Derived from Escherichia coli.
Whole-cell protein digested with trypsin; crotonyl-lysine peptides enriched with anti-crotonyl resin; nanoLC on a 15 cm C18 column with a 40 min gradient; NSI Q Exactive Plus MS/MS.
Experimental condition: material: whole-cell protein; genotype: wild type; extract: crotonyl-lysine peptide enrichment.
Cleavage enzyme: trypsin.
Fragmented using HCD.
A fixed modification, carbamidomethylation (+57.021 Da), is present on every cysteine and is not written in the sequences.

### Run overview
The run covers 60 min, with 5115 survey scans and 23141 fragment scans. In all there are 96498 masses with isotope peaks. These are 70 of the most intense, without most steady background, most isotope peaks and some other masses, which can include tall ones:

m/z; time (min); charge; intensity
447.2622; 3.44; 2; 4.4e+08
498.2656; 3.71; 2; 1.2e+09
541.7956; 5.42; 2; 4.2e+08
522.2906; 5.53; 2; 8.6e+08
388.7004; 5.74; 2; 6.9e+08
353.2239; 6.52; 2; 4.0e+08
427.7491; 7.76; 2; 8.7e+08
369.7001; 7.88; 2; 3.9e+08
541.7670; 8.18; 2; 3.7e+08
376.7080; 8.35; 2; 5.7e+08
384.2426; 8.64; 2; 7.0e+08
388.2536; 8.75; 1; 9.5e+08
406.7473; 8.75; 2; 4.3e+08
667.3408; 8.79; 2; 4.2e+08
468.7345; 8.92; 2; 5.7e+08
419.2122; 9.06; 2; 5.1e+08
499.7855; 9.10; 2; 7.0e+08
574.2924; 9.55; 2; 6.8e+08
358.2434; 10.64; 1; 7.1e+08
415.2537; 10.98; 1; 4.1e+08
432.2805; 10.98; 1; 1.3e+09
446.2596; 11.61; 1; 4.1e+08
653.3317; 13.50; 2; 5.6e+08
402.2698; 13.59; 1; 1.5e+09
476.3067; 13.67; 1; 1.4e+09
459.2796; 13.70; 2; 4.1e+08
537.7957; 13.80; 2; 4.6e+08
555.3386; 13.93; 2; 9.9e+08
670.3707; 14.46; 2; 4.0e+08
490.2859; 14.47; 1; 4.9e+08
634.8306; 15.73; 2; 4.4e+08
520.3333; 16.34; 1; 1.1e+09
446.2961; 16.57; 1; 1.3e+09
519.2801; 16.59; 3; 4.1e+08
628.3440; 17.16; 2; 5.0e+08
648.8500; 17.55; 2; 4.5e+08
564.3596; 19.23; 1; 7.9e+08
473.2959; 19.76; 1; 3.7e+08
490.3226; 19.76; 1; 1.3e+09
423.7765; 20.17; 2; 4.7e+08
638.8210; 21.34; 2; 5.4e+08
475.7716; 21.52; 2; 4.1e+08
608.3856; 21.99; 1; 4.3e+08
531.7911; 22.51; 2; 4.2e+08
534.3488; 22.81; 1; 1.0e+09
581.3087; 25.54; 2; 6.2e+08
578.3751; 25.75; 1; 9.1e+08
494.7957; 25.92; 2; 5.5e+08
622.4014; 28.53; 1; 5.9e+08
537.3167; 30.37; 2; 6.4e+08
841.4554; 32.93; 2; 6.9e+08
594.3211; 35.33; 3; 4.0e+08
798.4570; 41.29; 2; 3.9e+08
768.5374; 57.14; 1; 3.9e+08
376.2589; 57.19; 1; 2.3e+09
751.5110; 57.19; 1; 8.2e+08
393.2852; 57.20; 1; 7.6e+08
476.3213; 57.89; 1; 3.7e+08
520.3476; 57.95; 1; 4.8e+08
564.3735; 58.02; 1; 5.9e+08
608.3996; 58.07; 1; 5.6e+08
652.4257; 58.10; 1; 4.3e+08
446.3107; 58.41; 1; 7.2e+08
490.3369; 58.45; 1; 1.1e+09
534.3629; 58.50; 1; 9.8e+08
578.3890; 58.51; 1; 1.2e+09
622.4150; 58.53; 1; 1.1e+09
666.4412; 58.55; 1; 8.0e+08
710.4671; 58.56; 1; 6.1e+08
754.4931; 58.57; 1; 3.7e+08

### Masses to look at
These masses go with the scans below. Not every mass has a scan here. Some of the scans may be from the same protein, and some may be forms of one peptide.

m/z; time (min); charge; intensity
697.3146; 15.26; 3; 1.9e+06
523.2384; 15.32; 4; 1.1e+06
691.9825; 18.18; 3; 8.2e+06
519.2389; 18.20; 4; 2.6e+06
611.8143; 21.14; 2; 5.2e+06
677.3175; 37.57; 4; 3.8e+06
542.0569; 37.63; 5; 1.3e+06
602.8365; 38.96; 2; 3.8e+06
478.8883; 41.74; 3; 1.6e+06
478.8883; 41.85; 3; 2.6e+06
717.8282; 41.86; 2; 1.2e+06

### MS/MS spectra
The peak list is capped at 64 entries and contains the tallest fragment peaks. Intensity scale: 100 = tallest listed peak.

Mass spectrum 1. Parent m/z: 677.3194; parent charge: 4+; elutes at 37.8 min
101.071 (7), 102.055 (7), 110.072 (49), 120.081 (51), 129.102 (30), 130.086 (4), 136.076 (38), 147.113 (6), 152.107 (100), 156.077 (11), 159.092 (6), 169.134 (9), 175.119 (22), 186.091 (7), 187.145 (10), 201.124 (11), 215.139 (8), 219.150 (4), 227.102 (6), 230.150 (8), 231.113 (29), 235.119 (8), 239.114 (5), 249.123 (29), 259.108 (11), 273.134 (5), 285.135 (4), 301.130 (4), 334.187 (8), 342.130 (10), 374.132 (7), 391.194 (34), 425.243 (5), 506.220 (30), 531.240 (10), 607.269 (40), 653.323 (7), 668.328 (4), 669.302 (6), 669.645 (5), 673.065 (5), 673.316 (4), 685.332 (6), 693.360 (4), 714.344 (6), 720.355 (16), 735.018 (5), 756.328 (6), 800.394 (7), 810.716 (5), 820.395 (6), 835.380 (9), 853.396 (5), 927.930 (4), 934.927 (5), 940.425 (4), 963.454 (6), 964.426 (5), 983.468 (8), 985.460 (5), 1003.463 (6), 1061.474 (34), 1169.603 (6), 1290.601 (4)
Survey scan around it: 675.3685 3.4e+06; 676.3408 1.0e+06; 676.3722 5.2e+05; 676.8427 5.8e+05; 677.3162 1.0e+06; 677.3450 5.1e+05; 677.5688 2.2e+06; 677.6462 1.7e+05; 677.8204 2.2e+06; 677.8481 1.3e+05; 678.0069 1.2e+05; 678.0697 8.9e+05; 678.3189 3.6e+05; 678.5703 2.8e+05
Top hit: EFDLK(+68.03)HYMFHTKPEDLTDSER
P(correct): 0.99
Protein: S-adenosylmethionine decarboxylase proenzyme (speD, P0A7F7)
Peak assignments:
101.071 7 none
102.055 7 a1
110.072 49 immonium H
120.081 51 immonium F
129.102 30 none
130.086 4 none
136.076 38 immonium Y
147.113 6 none
152.107 100 none
156.077 11 none
159.092 6 none
169.134 9 none
175.119 22 y1
186.091 7 none
187.145 10 LT-CO internal
201.124 11 none
215.139 8 LT internal
219.150 4 none
227.102 6 PE internal
230.150 8 TK internal
231.113 29 none
235.119 8 none
239.114 5 HT internal
249.123 29 a2
259.108 11 b2-H2O
273.134 5 HY-CO internal
285.135 4 FH internal
301.130 4 HY internal
334.187 8 K(+68.03)H internal
342.130 10 PED internal
374.132 7 b3-H2O
391.194 34 y3
425.243 5 none
506.220 30 y4
531.240 10 y9^2
607.269 40 y5
653.323 7 none
668.328 4 none
669.302 6 y16^3
669.645 5 none
673.065 5 prec-NH3^4
673.316 4 prec-NH3^4 isotope
685.332 6 none
693.360 4 none
714.344 6 y12^2
720.355 16 y6
735.018 5 none
756.328 6 none
800.394 7 none
810.716 5 y19^3
820.395 6 b6-H2O
835.380 9 y7
853.396 5 y14^2
927.930 4 b14-NH3^2
934.927 5 y15^2
940.425 4 none
963.454 6 none
964.426 5 y8
983.468 8 b7-H2O
985.460 5 none
1003.463 6 y16^2
1061.474 34 y9
1169.603 6 none
1290.601 4 none

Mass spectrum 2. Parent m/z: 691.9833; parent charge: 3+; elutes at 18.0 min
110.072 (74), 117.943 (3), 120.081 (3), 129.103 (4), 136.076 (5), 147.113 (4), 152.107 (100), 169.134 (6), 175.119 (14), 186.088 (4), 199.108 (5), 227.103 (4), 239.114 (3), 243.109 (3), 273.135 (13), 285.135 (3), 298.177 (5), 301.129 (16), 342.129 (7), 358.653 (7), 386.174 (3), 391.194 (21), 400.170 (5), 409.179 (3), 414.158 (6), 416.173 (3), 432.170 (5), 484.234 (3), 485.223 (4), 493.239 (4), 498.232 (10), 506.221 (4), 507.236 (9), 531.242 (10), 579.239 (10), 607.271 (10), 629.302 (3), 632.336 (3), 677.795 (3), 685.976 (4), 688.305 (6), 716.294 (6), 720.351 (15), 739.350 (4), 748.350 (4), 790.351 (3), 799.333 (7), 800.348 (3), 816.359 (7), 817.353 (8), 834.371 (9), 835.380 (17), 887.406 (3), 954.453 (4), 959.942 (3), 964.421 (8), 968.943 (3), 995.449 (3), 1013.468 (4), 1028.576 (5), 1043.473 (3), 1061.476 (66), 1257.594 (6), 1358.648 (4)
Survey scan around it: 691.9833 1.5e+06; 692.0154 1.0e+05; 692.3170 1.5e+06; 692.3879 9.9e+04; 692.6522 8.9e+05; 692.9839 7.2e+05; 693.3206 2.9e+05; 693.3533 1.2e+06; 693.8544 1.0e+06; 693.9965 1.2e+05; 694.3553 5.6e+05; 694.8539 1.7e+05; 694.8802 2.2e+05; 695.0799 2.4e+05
Relative to scan 1, this peptide measures about 632.32 Da lighter. Recurring here: that scan's y3, y4, y5, y6, y7, y8, y9 and y9^2.
Top hit: HYMFHTK(+68.03)PEDLTDSER
P(correct): 0.99
Protein: S-adenosylmethionine decarboxylase proenzyme (speD, P0A7F7)
Peak assignments:
110.072 74 immonium H
117.943 3 none
120.081 3 immonium F
129.103 4 none
136.076 5 immonium Y
147.113 4 none
152.107 100 none
169.134 6 none
175.119 14 y1
186.088 4 none
199.108 5 PE-CO internal
227.103 4 PE internal
239.114 3 HT internal
243.109 3 none
273.135 13 a2
285.135 3 FH internal
298.177 5 TK(+68.03) internal
301.129 16 b2
342.129 7 PED internal
358.653 7 b5^2
386.174 3 none
391.194 21 y3
400.170 5 b6-H2O^2
409.179 3 b6^2
414.158 6 b3-H2O
416.173 3 MFH internal
432.170 5 b3
484.234 3 none
485.223 4 none
493.239 4 none
498.232 10 b7-H2O^2
506.221 4 y4
507.236 9 b7^2
531.242 10 y9^2
579.239 10 b4
607.271 10 y5
629.302 3 y10^2
632.336 3 none
677.795 3 b10^2
685.976 4 prec-H2O^3
688.305 6 a5
716.294 6 b5
720.351 15 y6
739.350 4 y12-H2O^2
748.350 4 y12^2
790.351 3 none
799.333 7 b6-H2O
800.348 3 none
816.359 7 none
817.353 8 b6
834.371 9 none
835.380 17 y7
887.406 3 y14^2
954.453 4 none
959.942 3 y15-H2O^2
964.421 8 y8
968.943 3 y15^2
995.449 3 b7-H2O
1013.468 4 b7
1028.576 5 none
1043.473 3 y9-H2O
1061.476 66 y9
1257.594 6 y10
1358.648 4 y11

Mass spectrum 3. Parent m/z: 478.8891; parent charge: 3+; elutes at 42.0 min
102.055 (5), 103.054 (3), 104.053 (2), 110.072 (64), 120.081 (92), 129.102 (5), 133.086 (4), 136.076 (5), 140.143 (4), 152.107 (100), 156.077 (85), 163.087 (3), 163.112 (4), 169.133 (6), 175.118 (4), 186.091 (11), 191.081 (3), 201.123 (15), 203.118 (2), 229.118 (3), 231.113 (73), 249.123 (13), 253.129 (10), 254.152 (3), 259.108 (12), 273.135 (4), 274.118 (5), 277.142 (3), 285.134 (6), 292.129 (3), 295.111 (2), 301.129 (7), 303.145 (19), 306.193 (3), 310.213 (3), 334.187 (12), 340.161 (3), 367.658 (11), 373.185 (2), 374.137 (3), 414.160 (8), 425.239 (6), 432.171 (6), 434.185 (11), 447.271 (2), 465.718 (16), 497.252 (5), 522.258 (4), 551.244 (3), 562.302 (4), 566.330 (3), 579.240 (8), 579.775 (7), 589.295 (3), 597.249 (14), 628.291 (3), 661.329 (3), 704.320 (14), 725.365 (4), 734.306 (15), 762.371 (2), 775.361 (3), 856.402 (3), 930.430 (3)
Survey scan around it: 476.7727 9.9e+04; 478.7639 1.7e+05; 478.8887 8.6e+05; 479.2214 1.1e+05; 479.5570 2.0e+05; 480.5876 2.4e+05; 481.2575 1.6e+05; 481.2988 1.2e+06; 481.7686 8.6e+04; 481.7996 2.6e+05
Top hit: EFDLK(+68.03)HYMFH
P(correct): 0.90
Protein: S-adenosylmethionine decarboxylase proenzyme (speD, P0A7F7)
Peak assignments:
102.055 5 a1
103.054 3 none
104.053 2 immonium M
110.072 64 immonium H
120.081 92 immonium F
129.102 5 none
133.086 4 none
136.076 5 immonium Y
140.143 4 none
152.107 100 none
156.077 85 y1
163.087 3 none
163.112 4 none
169.133 6 none
175.118 4 none
186.091 11 none
191.081 3 none
201.123 15 DL-CO internal
203.118 2 none
229.118 3 DL internal
231.113 73 none
249.123 13 a2
253.129 10 none
254.152 3 none
259.108 12 b2-H2O
273.135 4 HY-CO internal
274.118 5 none
277.142 3 none
285.134 6 y2-H2O
292.129 3 none
295.111 2 YM internal
301.129 7 HY internal
303.145 19 y2
306.193 3 K(+68.03)H-CO internal
310.213 3 LK(+68.03) internal
334.187 12 K(+68.03)H internal
340.161 3 none
367.658 11 y5^2
373.185 2 none
374.137 3 b3-H2O
414.160 8 none
425.239 6 DLK(+68.03) internal
432.171 6 HYM internal
434.185 11 y3
447.271 2 LK(+68.03)H internal
465.718 16 y6^2
497.252 5 K(+68.03)HY internal
522.258 4 y7^2
551.244 3 none
562.302 4 DLK(+68.03)H internal
566.330 3 none
579.240 8 y4-H2O
579.775 7 y8^2
589.295 3 none
597.249 14 y4
628.291 3 K(+68.03)HYM internal
661.329 3 none
704.320 14 none
725.365 4 none
734.306 15 y5
762.371 2 none
775.361 3 none
856.402 3 none
930.430 3 y6

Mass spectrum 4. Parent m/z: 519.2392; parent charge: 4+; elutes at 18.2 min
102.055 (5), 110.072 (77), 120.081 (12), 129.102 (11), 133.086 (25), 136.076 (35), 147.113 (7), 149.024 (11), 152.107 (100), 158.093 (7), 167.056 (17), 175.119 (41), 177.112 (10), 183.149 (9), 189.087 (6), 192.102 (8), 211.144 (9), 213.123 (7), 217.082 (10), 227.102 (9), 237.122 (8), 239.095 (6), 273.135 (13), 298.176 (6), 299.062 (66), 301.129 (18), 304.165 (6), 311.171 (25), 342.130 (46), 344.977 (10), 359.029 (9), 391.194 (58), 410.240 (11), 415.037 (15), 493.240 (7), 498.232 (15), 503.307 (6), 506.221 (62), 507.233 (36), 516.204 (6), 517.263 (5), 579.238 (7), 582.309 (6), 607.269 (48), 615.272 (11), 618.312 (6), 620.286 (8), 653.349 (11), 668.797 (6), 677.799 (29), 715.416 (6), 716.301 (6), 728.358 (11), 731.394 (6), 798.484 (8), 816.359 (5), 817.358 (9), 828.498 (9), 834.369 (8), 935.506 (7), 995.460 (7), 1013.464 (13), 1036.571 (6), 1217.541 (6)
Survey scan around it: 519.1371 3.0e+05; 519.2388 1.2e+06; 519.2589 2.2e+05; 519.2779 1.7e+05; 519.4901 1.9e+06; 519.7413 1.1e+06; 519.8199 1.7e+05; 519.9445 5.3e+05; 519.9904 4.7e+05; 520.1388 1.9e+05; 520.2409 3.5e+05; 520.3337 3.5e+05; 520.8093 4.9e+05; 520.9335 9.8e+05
The same neutral mass as scan 2, in a different charge state and at about the same time. Recurring here: scan 2's b5, b7, b7^2, b10^2, y1, y3, y4 and y5.
Top hit: HYMFHTK(+68.03)PEDLTDSER
P(correct): 0.99
Protein: S-adenosylmethionine decarboxylase proenzyme (speD, P0A7F7)
Peak assignments:
102.055 5 immonium E
110.072 77 immonium H
120.081 12 immonium F
129.102 11 none
133.086 25 none
136.076 35 immonium Y
147.113 7 none
149.024 11 none
152.107 100 none
158.093 7 y1-NH3
167.056 17 none
175.119 41 y1
177.112 10 none
183.149 9 none
189.087 6 TD-CO internal
192.102 8 none
211.144 9 none
213.123 7 none
217.082 10 TD internal
227.102 9 PE internal
237.122 8 none
239.095 6 none
273.135 13 a2
298.176 6 TK(+68.03) internal
299.062 66 none
301.129 18 b2
304.165 6 y2
311.171 25 none
342.130 46 PED internal
344.977 10 none
359.029 9 none
391.194 58 y3
410.240 11 none
415.037 15 none
493.240 7 none
498.232 15 b7-H2O^2
503.307 6 none
506.221 62 y4
507.233 36 b7^2
516.204 6 none
517.263 5 none
579.238 7 b4
582.309 6 none
607.269 48 y5
615.272 11 none
618.312 6 none
620.286 8 b9^2
653.349 11 none
668.797 6 b10-H2O^2
677.799 29 b10^2
715.416 6 none
716.301 6 b5
728.358 11 none
731.394 6 none
798.484 8 none
816.359 5 none
817.358 9 none
828.498 9 none
834.369 8 none
935.506 7 none
995.460 7 b7-H2O
1013.464 13 b7
1036.571 6 none
1217.541 6 none

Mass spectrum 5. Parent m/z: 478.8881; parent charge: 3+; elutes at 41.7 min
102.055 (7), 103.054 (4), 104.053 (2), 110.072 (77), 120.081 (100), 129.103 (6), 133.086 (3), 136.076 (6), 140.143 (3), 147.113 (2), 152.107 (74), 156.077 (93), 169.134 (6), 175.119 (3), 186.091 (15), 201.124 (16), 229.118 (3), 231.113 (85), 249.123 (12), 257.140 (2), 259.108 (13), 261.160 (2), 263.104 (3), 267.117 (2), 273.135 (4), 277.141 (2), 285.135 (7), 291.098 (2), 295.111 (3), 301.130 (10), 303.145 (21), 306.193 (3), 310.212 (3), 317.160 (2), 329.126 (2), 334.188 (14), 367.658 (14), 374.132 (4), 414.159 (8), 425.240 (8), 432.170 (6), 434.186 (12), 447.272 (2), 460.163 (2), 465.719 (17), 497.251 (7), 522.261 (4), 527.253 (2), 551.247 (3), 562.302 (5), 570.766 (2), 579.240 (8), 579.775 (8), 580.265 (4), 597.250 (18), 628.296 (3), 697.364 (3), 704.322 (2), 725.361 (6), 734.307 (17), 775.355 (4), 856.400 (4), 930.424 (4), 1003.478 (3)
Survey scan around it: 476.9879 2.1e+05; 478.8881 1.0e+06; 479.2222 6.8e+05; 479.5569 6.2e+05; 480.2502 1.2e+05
The same precursor as scan 3 and at about the same time. The peaks in common include that scan's y3, y4, y5, y5^2, y6, y6^2, y7^2 and y8^2.
Top hit: EFDLK(+68.03)HYMFH
P(correct): 0.90
Protein: S-adenosylmethionine decarboxylase proenzyme (speD, P0A7F7)
Peak assignments:
102.055 7 a1
103.054 4 none
104.053 2 immonium M
110.072 77 immonium H
120.081 100 immonium F
129.103 6 none
133.086 3 none
136.076 6 immonium Y
140.143 3 none
147.113 2 none
152.107 74 none
156.077 93 y1
169.134 6 none
175.119 3 none
186.091 15 none
201.124 16 DL-CO internal
229.118 3 DL internal
231.113 85 none
249.123 12 a2
257.140 2 none
259.108 13 b2-H2O
261.160 2 none
263.104 3 FD internal
267.117 2 YM-CO internal
273.135 4 HY-CO internal
277.141 2 none
285.135 7 y2-H2O
291.098 2 none
295.111 3 YM internal
301.130 10 HY internal
303.145 21 y2
306.193 3 K(+68.03)H-CO internal
310.212 3 LK(+68.03) internal
317.160 2 none
329.126 2 none
334.188 14 K(+68.03)H internal
367.658 14 y5^2
374.132 4 b3-H2O
414.159 8 none
425.240 8 DLK(+68.03) internal
432.170 6 HYM internal
434.186 12 y3
447.272 2 LK(+68.03)H internal
460.163 2 none
465.719 17 y6^2
497.251 7 K(+68.03)HY internal
522.261 4 y7^2
527.253 2 none
551.247 3 none
562.302 5 DLK(+68.03)H internal
570.766 2 y8-H2O^2
579.240 8 y4-H2O
579.775 8 y8^2
580.265 4 none
597.250 18 y4
628.296 3 K(+68.03)HYM internal
697.364 3 none
704.322 2 none
725.361 6 none
734.307 17 y5
775.355 4 none
856.400 4 none
930.424 4 y6
1003.478 3 none

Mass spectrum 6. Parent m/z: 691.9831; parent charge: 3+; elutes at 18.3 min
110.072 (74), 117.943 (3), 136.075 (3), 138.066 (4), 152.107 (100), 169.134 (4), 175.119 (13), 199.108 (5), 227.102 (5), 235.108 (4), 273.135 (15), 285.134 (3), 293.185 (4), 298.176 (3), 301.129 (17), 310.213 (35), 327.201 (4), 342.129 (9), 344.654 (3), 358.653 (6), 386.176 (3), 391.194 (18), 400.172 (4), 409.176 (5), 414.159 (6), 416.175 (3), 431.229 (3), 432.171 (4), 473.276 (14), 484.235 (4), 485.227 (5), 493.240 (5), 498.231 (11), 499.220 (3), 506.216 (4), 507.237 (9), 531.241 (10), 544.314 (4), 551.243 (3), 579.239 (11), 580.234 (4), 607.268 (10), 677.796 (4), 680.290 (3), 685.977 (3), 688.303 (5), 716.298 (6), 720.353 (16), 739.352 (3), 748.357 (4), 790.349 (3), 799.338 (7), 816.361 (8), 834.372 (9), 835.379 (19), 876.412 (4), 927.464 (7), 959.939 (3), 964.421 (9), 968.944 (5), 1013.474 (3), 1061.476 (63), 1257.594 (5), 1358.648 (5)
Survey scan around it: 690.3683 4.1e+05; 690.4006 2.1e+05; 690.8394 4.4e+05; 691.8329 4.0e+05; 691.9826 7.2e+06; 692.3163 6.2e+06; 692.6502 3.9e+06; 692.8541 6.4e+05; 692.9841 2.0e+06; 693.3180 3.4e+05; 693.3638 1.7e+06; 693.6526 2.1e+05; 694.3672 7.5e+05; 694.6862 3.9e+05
The same neutral mass as scan 4, in a different charge state and at about the same time. The peaks in common include that scan's b5, b7, b7^2, b10^2, y1, y3, y4 and y5.
Top hit: HYMFHTK(+68.03)PEDLTDSER
P(correct): 0.99
Protein: S-adenosylmethionine decarboxylase proenzyme (speD, P0A7F7)
Peak assignments:
110.072 74 immonium H
117.943 3 none
136.075 3 immonium Y
138.066 4 none
152.107 100 none
169.134 4 none
175.119 13 y1
199.108 5 PE-CO internal
227.102 5 PE internal
235.108 4 none
273.135 15 a2
285.134 3 FH internal
293.185 4 none
298.176 3 TK(+68.03) internal
301.129 17 b2
310.213 35 none
327.201 4 none
342.129 9 PED internal
344.654 3 none
358.653 6 b5^2
386.176 3 none
391.194 18 y3
400.172 4 b6-H2O^2
409.176 5 b6^2
414.159 6 b3-H2O
416.175 3 MFH internal
431.229 3 none
432.171 4 b3
473.276 14 none
484.235 4 none
485.227 5 none
493.240 5 none
498.231 11 b7-H2O^2
499.220 3 none
506.216 4 y4
507.237 9 b7^2
531.241 10 y9^2
544.314 4 none
551.243 3 a4
579.239 11 b4
580.234 4 none
607.268 10 y5
677.796 4 b10^2
680.290 3 none
685.977 3 prec-H2O^3
688.303 5 a5
716.298 6 b5
720.353 16 y6
739.352 3 y12-H2O^2
748.357 4 y12^2
790.349 3 none
799.338 7 b6-H2O
816.361 8 none
834.372 9 none
835.379 19 y7
876.412 4 none
927.464 7 none
959.939 3 y15-H2O^2
964.421 9 y8
968.944 5 y15^2
1013.474 3 b7
1061.476 63 y9
1257.594 5 y10
1358.648 5 y11

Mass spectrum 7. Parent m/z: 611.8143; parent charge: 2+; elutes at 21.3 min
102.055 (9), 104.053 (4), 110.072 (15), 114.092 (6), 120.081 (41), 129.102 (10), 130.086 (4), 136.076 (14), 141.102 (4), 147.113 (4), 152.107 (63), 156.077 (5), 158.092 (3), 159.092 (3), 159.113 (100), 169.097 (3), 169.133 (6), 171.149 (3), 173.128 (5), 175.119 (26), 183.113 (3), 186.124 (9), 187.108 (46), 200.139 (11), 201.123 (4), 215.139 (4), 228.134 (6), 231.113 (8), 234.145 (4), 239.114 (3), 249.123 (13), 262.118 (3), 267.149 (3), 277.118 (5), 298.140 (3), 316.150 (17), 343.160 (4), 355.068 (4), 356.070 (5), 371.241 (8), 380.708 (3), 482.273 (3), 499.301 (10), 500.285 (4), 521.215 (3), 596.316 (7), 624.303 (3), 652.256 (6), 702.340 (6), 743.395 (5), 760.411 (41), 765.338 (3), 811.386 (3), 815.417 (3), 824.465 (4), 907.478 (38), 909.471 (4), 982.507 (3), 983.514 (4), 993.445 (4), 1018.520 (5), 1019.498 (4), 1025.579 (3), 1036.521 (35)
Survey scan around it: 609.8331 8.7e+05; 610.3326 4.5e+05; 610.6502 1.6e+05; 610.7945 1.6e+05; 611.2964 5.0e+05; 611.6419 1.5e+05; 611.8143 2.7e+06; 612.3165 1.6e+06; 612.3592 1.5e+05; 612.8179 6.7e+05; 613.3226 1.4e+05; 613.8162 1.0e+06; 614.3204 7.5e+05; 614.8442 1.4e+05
Top hit: SVEFFNQK(+68.03)R
P(correct): 0.99
Protein: Biopolymer transport protein ExbB (exbB, P0ABU8)
Peak assignments:
102.055 9 immonium E
104.053 4 none
110.072 15 none
114.092 6 none
120.081 41 immonium F
129.102 10 none
130.086 4 none
136.076 14 none
141.102 4 none
147.113 4 none
152.107 63 none
156.077 5 none
158.092 3 y1-NH3
159.092 3 none
159.113 100 a2
169.097 3 b2-H2O
169.133 6 none
171.149 3 none
173.128 5 none
175.119 26 y1
183.113 3 none
186.124 9 none
187.108 46 b2
200.139 11 none
201.123 4 none
215.139 4 none
228.134 6 none
231.113 8 none
234.145 4 none
239.114 3 none
249.123 13 EF-CO internal
262.118 3 FN internal
267.149 3 none
277.118 5 EF internal
298.140 3 b3-H2O
316.150 17 b3
343.160 4 none
355.068 4 none
356.070 5 none
371.241 8 y2
380.708 3 y5^2
482.273 3 y3-NH3
499.301 10 y3
500.285 4 none
521.215 3 none
596.316 7 y4-NH3
624.303 3 none
652.256 6 none
702.340 6 none
743.395 5 none
760.411 41 y5
765.338 3 none
811.386 3 none
815.417 3 none
824.465 4 none
907.478 38 y6
909.471 4 none
982.507 3 none
983.514 4 none
993.445 4 none
1018.520 5 y7-H2O
1019.498 4 y7-NH3
1025.579 3 none
1036.521 35 y7

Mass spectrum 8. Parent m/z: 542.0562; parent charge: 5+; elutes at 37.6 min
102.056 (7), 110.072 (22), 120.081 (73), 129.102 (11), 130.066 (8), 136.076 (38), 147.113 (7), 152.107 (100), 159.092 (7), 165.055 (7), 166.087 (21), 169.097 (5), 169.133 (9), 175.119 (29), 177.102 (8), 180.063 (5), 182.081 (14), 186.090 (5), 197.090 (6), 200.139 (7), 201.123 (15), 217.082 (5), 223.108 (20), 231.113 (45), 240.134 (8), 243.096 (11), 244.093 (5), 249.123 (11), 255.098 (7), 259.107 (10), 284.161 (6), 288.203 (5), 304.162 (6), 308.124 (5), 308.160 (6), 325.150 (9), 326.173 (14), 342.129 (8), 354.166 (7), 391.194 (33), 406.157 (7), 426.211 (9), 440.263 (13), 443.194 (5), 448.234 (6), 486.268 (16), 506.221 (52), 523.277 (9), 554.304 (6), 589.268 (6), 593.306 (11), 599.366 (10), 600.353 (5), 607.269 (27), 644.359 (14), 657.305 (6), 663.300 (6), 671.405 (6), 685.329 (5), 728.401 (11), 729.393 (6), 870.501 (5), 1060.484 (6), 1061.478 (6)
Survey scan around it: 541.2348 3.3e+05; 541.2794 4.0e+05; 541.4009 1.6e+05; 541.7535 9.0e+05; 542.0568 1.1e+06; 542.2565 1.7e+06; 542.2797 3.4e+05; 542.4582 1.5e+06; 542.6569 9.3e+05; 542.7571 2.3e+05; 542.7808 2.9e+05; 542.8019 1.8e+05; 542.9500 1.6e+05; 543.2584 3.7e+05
The same neutral mass as scan 1, in a different charge state and at about the same time. Recurring here: that scan's y1, y3, y4, y5 and y9.
Top hit: EFDLK(+68.03)HYMFHTKPEDLTDSER
P(correct): 0.60
Alternatives: EFDLKHYMFHTK(+68.03)PEDLTDSER, 0.30
Protein: S-adenosylmethionine decarboxylase proenzyme (speD, P0A7F7)
Peak assignments for the first candidate:
102.056 7 a1
110.072 22 immonium H
120.081 73 immonium F
129.102 11 none
130.066 8 none
136.076 38 immonium Y
147.113 7 none
152.107 100 none
159.092 7 none
165.055 7 none
166.087 21 none
169.097 5 none
169.133 9 none
175.119 29 y1
177.102 8 none
180.063 5 none
182.081 14 none
186.090 5 none
197.090 6 none
200.139 7 none
201.123 15 none
217.082 5 none
223.108 20 none
231.113 45 none
240.134 8 none
243.096 11 none
244.093 5 none
249.123 11 a2
255.098 7 none
259.107 10 b2-H2O
284.161 6 none
288.203 5 none
304.162 6 y2
308.124 5 none
308.160 6 none
325.150 9 none
326.173 14 none
342.129 8 PED internal
354.166 7 none
391.194 33 y3
406.157 7 none
426.211 9 none
440.263 13 none
443.194 5 none
448.234 6 none
486.268 16 none
506.221 52 y4
523.277 9 none
554.304 6 none
589.268 6 none
593.306 11 none
599.366 10 none
600.353 5 none
607.269 27 y5
644.359 14 none
657.305 6 none
663.300 6 none
671.405 6 none
685.329 5 none
728.401 11 none
729.393 6 none
870.501 5 none
1060.484 6 none
1061.478 6 y9

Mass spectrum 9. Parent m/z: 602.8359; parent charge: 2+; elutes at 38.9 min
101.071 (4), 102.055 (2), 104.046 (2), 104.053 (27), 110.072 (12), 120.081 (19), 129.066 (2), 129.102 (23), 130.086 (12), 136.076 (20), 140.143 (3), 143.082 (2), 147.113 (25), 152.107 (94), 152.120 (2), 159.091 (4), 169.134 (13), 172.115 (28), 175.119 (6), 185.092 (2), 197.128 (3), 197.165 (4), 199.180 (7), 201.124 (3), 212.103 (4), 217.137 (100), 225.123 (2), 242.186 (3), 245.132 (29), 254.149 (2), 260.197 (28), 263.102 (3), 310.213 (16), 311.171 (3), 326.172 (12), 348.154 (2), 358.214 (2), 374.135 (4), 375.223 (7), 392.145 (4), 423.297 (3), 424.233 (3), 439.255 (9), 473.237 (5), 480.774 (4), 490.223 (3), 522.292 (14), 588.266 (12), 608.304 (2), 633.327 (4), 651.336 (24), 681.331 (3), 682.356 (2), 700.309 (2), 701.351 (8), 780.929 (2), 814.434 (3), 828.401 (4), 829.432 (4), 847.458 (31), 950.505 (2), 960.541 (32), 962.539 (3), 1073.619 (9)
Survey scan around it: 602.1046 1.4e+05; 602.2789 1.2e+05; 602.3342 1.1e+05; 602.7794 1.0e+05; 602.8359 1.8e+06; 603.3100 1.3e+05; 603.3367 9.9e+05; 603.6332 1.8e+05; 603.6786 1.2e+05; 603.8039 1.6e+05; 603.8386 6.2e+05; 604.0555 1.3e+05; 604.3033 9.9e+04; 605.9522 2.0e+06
Top hit: MLLK(+68.03)EFDLK
P(correct): 0.99
Protein: S-adenosylmethionine decarboxylase proenzyme (speD, P0A7F7)
Peak assignments:
101.071 4 none
102.055 2 immonium E
104.046 2 none
104.053 27 immonium M
110.072 12 none
120.081 19 immonium F
129.066 2 none
129.102 23 y1-H2O
130.086 12 y1-NH3
136.076 20 none
140.143 3 none
143.082 2 none
147.113 25 y1
152.107 94 none
152.120 2 none
159.091 4 none
169.134 13 none
172.115 28 none
175.119 6 none
185.092 2 none
197.128 3 none
197.165 4 none
199.180 7 none
201.124 3 none
212.103 4 none
217.137 100 a2
225.123 2 none
242.186 3 y2-H2O
245.132 29 b2
254.149 2 none
260.197 28 y2
263.102 3 FD internal
310.213 16 LK(+68.03) internal
311.171 3 none
326.172 12 y5^2
348.154 2 none
358.214 2 b3
374.135 4 EFD-H2O internal
375.223 7 y3
392.145 4 EFD internal
423.297 3 LLK(+68.03) internal
424.233 3 y6^2
439.255 9 LK(+68.03)E internal
473.237 5 b7^2
480.774 4 y7^2
490.223 3 none
522.292 14 y4
588.266 12 K(+68.03)EFD internal
608.304 2 none
633.327 4 y5-H2O
651.336 24 y5
681.331 3 none
682.356 2 none
700.309 2 none
701.351 8 none
780.929 2 none
814.434 3 none
828.401 4 none
829.432 4 none
847.458 31 y6
950.505 2 none
960.541 32 y7
962.539 3 none
1073.619 9 y8

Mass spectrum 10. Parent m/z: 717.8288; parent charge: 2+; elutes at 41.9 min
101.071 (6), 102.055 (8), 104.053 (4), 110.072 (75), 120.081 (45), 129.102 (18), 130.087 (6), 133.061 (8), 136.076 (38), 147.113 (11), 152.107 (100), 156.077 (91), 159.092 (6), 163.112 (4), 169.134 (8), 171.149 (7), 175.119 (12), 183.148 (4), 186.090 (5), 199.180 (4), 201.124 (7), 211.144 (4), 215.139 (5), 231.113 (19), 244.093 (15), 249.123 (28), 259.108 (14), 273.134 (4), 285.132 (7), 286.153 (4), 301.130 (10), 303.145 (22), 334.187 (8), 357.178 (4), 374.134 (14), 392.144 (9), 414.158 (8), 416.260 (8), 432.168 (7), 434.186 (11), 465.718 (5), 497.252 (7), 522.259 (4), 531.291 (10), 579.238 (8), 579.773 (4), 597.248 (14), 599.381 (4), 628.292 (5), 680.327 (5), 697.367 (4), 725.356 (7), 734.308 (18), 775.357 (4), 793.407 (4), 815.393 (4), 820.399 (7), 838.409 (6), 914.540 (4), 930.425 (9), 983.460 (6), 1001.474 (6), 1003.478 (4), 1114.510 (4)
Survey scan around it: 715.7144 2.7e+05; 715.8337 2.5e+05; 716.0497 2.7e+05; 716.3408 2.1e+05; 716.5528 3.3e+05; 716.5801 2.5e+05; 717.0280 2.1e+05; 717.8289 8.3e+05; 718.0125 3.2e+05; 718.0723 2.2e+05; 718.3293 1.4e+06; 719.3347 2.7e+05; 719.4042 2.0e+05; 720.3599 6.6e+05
Same neutral mass as scan 5, at another charge and at about the same time. Shared peaks include that scan's y2, y3, y4, y5, y6, y6^2, y7^2 and y8^2.
Top hit: EFDLK(+68.03)HYMFH
P(correct): 0.90
Protein: S-adenosylmethionine decarboxylase proenzyme (speD, P0A7F7)
Peak assignments:
101.071 6 none
102.055 8 a1
104.053 4 immonium M
110.072 75 immonium H
120.081 45 immonium F
129.102 18 none
130.087 6 none
133.061 8 none
136.076 38 immonium Y
147.113 11 none
152.107 100 none
156.077 91 y1
159.092 6 none
163.112 4 none
169.134 8 none
171.149 7 none
175.119 12 none
183.148 4 none
186.090 5 none
199.180 4 none
201.124 7 none
211.144 4 none
215.139 5 none
231.113 19 none
244.093 15 none
249.123 28 a2
259.108 14 b2-H2O
273.134 4 HY-CO internal
285.132 7 y2-H2O
286.153 4 none
301.130 10 HY internal
303.145 22 y2
334.187 8 K(+68.03)H internal
357.178 4 none
374.134 14 b3-H2O
392.144 9 b3
414.158 8 none
416.260 8 none
432.168 7 HYM internal
434.186 11 y3
465.718 5 y6^2
497.252 7 K(+68.03)HY internal
522.259 4 y7^2
531.291 10 none
579.238 8 y4-H2O
579.773 4 y8^2
597.248 14 y4
599.381 4 none
628.292 5 K(+68.03)HYM internal
680.327 5 none
697.367 4 none
725.356 7 none
734.308 18 y5
775.357 4 none
793.407 4 none
815.393 4 none
820.399 7 b6-H2O
838.409 6 b6
914.540 4 none
930.425 9 y6
983.460 6 b7-H2O
1001.474 6 b7
1003.478 4 none
1114.510 4 b8-H2O

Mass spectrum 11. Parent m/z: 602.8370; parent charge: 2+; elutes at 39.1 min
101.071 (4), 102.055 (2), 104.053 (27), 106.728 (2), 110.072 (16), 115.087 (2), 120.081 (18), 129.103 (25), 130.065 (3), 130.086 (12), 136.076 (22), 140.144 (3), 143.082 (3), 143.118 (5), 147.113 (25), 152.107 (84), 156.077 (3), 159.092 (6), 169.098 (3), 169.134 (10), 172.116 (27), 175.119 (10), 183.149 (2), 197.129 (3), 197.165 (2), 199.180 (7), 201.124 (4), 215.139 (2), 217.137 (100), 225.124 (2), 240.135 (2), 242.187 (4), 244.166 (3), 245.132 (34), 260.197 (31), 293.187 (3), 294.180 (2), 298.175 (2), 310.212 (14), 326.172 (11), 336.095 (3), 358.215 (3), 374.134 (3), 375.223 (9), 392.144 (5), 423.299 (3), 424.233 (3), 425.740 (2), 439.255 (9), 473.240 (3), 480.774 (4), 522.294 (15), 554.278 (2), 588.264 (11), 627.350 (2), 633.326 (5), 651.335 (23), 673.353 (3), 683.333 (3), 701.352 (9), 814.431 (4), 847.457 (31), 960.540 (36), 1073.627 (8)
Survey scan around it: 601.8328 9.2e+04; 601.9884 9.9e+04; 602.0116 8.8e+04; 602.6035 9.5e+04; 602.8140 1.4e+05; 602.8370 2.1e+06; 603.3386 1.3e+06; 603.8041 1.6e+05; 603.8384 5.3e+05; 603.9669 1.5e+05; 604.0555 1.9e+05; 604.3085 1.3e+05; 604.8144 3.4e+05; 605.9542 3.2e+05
Same precursor as scan 9 and at about the same time. The peaks in common include scan 9's y4, y5, y5^2, y6, y6^2, y7, y7^2 and y8.
Top hit: MLLK(+68.03)EFDLK
P(correct): 0.99
Protein: S-adenosylmethionine decarboxylase proenzyme (speD, P0A7F7)
Peak assignments:
101.071 4 none
102.055 2 immonium E
104.053 27 immonium M
106.728 2 none
110.072 16 none
115.087 2 none
120.081 18 immonium F
129.103 25 y1-H2O
130.065 3 none
130.086 12 y1-NH3
136.076 22 none
140.144 3 none
143.082 3 none
143.118 5 none
147.113 25 y1
152.107 84 none
156.077 3 none
159.092 6 none
169.098 3 none
169.134 10 none
172.116 27 none
175.119 10 none
183.149 2 none
197.129 3 none
197.165 2 none
199.180 7 none
201.124 4 none
215.139 2 none
217.137 100 a2
225.124 2 none
240.135 2 none
242.187 4 y2-H2O
244.166 3 none
245.132 34 b2
260.197 31 y2
293.187 3 none
294.180 2 none
298.175 2 none
310.212 14 LK(+68.03) internal
326.172 11 y5^2
336.095 3 none
358.215 3 b3
374.134 3 EFD-H2O internal
375.223 9 y3
392.144 5 EFD internal
423.299 3 LLK(+68.03) internal
424.233 3 y6^2
425.740 2 none
439.255 9 LK(+68.03)E internal
473.240 3 b7^2
480.774 4 y7^2
522.294 15 y4
554.278 2 none
588.264 11 K(+68.03)EFD internal
627.350 2 none
633.326 5 y5-H2O
651.335 23 y5
673.353 3 none
683.333 3 none
701.352 9 none
814.431 4 none
847.457 31 y6
960.540 36 y7
1073.627 8 y8

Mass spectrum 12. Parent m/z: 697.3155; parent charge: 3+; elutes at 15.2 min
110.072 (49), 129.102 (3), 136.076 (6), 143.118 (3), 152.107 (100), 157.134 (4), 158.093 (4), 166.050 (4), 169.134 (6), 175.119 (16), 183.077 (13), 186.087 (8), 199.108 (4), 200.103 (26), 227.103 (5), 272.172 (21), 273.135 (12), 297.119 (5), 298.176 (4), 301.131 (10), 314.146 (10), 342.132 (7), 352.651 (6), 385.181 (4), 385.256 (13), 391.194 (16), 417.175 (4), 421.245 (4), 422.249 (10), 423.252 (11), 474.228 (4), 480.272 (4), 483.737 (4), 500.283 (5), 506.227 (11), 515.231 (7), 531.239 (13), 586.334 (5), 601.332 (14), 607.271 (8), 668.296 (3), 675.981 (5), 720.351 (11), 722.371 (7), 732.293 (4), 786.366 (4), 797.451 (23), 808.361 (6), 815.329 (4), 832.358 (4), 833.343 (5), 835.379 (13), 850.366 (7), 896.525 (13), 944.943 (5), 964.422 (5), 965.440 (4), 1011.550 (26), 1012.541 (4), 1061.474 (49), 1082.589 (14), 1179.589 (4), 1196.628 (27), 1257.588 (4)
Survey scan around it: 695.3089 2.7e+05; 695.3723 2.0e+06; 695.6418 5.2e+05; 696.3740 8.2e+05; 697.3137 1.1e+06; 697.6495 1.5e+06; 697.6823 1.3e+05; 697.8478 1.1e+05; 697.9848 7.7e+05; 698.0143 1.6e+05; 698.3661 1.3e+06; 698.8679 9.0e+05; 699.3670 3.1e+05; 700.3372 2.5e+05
Compared with scan 2, the neutral mass is about 16.00 Da heavier. Recurring here: scan 2's y4, y5, y6, y7, y8, y9, y9^2 and y10. Shifted by that mass, divided by the ion's charge: scan 2's b5 to 732.293, b6 to 833.343, b6^2 to 417.175, b7^2 to 515.231.
Top hit: HYM(+15.99)FHTK(+68.03)PEDLTDSER
P(correct): 0.99
Protein: S-adenosylmethionine decarboxylase proenzyme (speD, P0A7F7)
Peak assignments:
110.072 49 immonium H
129.102 3 none
136.076 6 immonium Y
143.118 3 none
152.107 100 none
157.134 4 none
158.093 4 y1-NH3
166.050 4 none
169.134 6 none
175.119 16 y1
183.077 13 none
186.087 8 none
199.108 4 none
200.103 26 none
227.103 5 none
272.172 21 none
273.135 12 a2
297.119 5 none
298.176 4 none
301.131 10 b2
314.146 10 none
342.132 7 PED internal
352.651 6 none
385.181 4 none
385.256 13 none
391.194 16 y3
417.175 4 b6^2
421.245 4 none
422.249 10 none
423.252 11 none
474.228 4 none
480.272 4 none
483.737 4 none
500.283 5 none
506.227 11 y4
515.231 7 b7^2
531.239 13 y9^2
586.334 5 none
601.332 14 none
607.271 8 y5
668.296 3 b5-CH4SO
675.981 5 prec-CH4SO^3
720.351 11 y6
722.371 7 none
732.293 4 b5
786.366 4 none
797.451 23 none
808.361 6 none
815.329 4 b6-H2O
832.358 4 none
833.343 5 b6
835.379 13 y7
850.366 7 b13^2
896.525 13 none
944.943 5 none
964.422 5 y8
965.440 4 none
1011.550 26 none
1012.541 4 none
1061.474 49 y9
1082.589 14 none
1179.589 4 none
1196.628 27 none
1257.588 4 y10

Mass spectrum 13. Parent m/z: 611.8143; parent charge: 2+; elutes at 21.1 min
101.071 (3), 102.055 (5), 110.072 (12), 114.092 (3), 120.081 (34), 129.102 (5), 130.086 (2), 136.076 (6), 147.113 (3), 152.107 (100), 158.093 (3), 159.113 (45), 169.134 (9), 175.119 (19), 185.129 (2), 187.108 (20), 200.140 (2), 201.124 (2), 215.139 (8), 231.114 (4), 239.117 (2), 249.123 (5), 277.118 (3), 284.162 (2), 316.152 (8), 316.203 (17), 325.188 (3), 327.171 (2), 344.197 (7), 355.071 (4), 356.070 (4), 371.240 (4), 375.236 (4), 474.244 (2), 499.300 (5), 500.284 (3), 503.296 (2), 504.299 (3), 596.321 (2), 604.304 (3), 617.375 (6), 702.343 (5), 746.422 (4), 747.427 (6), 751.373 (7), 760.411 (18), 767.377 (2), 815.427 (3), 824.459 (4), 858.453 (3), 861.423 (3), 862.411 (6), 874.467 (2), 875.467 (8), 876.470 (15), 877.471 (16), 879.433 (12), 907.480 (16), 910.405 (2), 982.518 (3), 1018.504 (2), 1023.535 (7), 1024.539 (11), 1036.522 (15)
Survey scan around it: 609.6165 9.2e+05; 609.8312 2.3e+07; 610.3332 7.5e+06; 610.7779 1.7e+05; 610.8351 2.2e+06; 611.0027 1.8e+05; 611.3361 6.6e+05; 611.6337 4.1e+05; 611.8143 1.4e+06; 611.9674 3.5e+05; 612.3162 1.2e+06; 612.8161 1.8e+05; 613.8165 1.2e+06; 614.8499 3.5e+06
Same precursor as scan 7 and at about the same time. Shared peaks include that scan's b2, b3, y1, y2, y3, y5, y6 and y7.
Top hit: SVEFFNQK(+68.03)R
P(correct): 0.99
Protein: Biopolymer transport protein ExbB (exbB, P0ABU8)
Peak assignments:
101.071 3 immonium Q
102.055 5 immonium E
110.072 12 none
114.092 3 none
120.081 34 immonium F
129.102 5 none
130.086 2 none
136.076 6 none
147.113 3 none
152.107 100 none
158.093 3 y1-NH3
159.113 45 a2
169.134 9 none
175.119 19 y1
185.129 2 none
187.108 20 b2
200.140 2 none
201.124 2 none
215.139 8 none
231.114 4 none
239.117 2 none
249.123 5 none
277.118 3 none
284.162 2 none
316.152 8 b3
316.203 17 none
325.188 3 none
327.171 2 none
344.197 7 none
355.071 4 none
356.070 4 none
371.240 4 y2
375.236 4 none
474.244 2 none
499.300 5 y3
500.284 3 none
503.296 2 none
504.299 3 none
596.321 2 y4-NH3
604.304 3 none
617.375 6 none
702.343 5 none
746.422 4 none
747.427 6 none
751.373 7 none
760.411 18 y5
767.377 2 none
815.427 3 none
824.459 4 none
858.453 3 none
861.423 3 none
862.411 6 none
874.467 2 none
875.467 8 none
876.470 15 none
877.471 16 none
879.433 12 none
907.480 16 y6
910.405 2 none
982.518 3 none
1018.504 2 y7-H2O
1023.535 7 none
1024.539 11 none
1036.522 15 y7

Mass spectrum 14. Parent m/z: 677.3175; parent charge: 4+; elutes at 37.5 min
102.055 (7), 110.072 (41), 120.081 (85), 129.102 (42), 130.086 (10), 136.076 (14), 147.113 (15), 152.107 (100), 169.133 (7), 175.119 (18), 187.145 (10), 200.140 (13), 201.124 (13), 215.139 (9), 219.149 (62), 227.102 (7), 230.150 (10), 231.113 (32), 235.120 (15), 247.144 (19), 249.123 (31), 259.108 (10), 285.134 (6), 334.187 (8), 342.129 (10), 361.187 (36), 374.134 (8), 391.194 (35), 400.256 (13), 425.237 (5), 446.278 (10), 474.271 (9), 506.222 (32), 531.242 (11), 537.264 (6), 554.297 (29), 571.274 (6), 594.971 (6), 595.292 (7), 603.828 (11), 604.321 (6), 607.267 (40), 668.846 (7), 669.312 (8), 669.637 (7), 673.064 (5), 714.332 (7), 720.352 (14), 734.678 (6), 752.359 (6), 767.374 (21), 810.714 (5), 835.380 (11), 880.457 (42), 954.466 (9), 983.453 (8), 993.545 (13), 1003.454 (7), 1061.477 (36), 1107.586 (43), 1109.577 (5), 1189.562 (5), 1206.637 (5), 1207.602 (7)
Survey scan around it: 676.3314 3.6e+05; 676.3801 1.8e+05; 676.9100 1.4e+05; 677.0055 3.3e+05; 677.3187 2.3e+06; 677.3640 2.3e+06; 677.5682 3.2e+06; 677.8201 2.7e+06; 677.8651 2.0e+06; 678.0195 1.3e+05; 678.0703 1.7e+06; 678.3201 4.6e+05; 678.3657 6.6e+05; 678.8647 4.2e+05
Same precursor as scan 1 and at about the same time. The peaks in common include scan 1's y6, y7, y9, y9^2, y12^2, y16^2, y16^3 and y19^3.
Top hit: EFDLK(+68.03)HYMFHTKPEDLTDSER
P(correct): 0.95
Protein: S-adenosylmethionine decarboxylase proenzyme (speD, P0A7F7)
Peak assignments:
102.055 7 a1
110.072 41 immonium H
120.081 85 immonium F
129.102 42 none
130.086 10 none
136.076 14 immonium Y
147.113 15 none
152.107 100 none
169.133 7 none
175.119 18 y1
187.145 10 none
200.140 13 none
201.124 13 none
215.139 9 none
219.149 62 none
227.102 7 none
230.150 10 none
231.113 32 none
235.120 15 none
247.144 19 none
249.123 31 a2
259.108 10 b2-H2O
285.134 6 none
334.187 8 none
342.129 10 PED internal
361.187 36 none
374.134 8 b3-H2O
391.194 35 y3
400.256 13 none
425.237 5 DLK(+68.03) internal
446.278 10 none
474.271 9 none
506.222 32 y4
531.242 11 y9^2
537.264 6 none
554.297 29 none
571.274 6 none
594.971 6 none
595.292 7 y10^2
603.828 11 none
604.321 6 none
607.267 40 y5
668.846 7 none
669.312 8 y16^3
669.637 7 none
673.064 5 prec-NH3^4
714.332 7 y12^2
720.352 14 y6
734.678 6 y17^3
752.359 6 none
767.374 21 none
810.714 5 y19^3
835.380 11 y7
880.457 42 none
954.466 9 none
983.453 8 b7-H2O
993.545 13 none
1003.454 7 y16^2
1061.477 36 y9
1107.586 43 none
1109.577 5 none
1189.562 5 y10
1206.637 5 none
1207.602 7 none

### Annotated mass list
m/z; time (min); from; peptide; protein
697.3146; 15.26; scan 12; HYM(+15.99)FHTK(+68.03)PEDLTDSER; speD
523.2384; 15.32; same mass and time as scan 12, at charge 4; HYM(+15.99)FHTK(+68.03)PEDLTDSER; speD
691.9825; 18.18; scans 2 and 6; HYMFHTK(+68.03)PEDLTDSER; speD
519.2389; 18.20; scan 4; HYMFHTK(+68.03)PEDLTDSER; speD
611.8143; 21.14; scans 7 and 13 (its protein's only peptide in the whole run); SVEFFNQK(+68.03)R; exbB (rests on one peptide)
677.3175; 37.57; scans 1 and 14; EFDLK(+68.03)HYMFHTKPEDLTDSER; speD
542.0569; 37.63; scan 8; EFDLK(+68.03)HYMFHTKPEDLTDSER (site uncertain); speD
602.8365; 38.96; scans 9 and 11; MLLK(+68.03)EFDLK; speD
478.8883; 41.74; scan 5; EFDLK(+68.03)HYMFH; speD
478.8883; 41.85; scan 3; EFDLK(+68.03)HYMFH; speD
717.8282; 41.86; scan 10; EFDLK(+68.03)HYMFH; speD

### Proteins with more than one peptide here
- Scans 1, 2, 3, 4, 5, 6, 8, 9, 10, 11, 12 and 14: 4 peptides of S-adenosylmethionine decarboxylase proenzyme (speD, P0A7F7). These scans cover residues 217-241 of its 264 residues.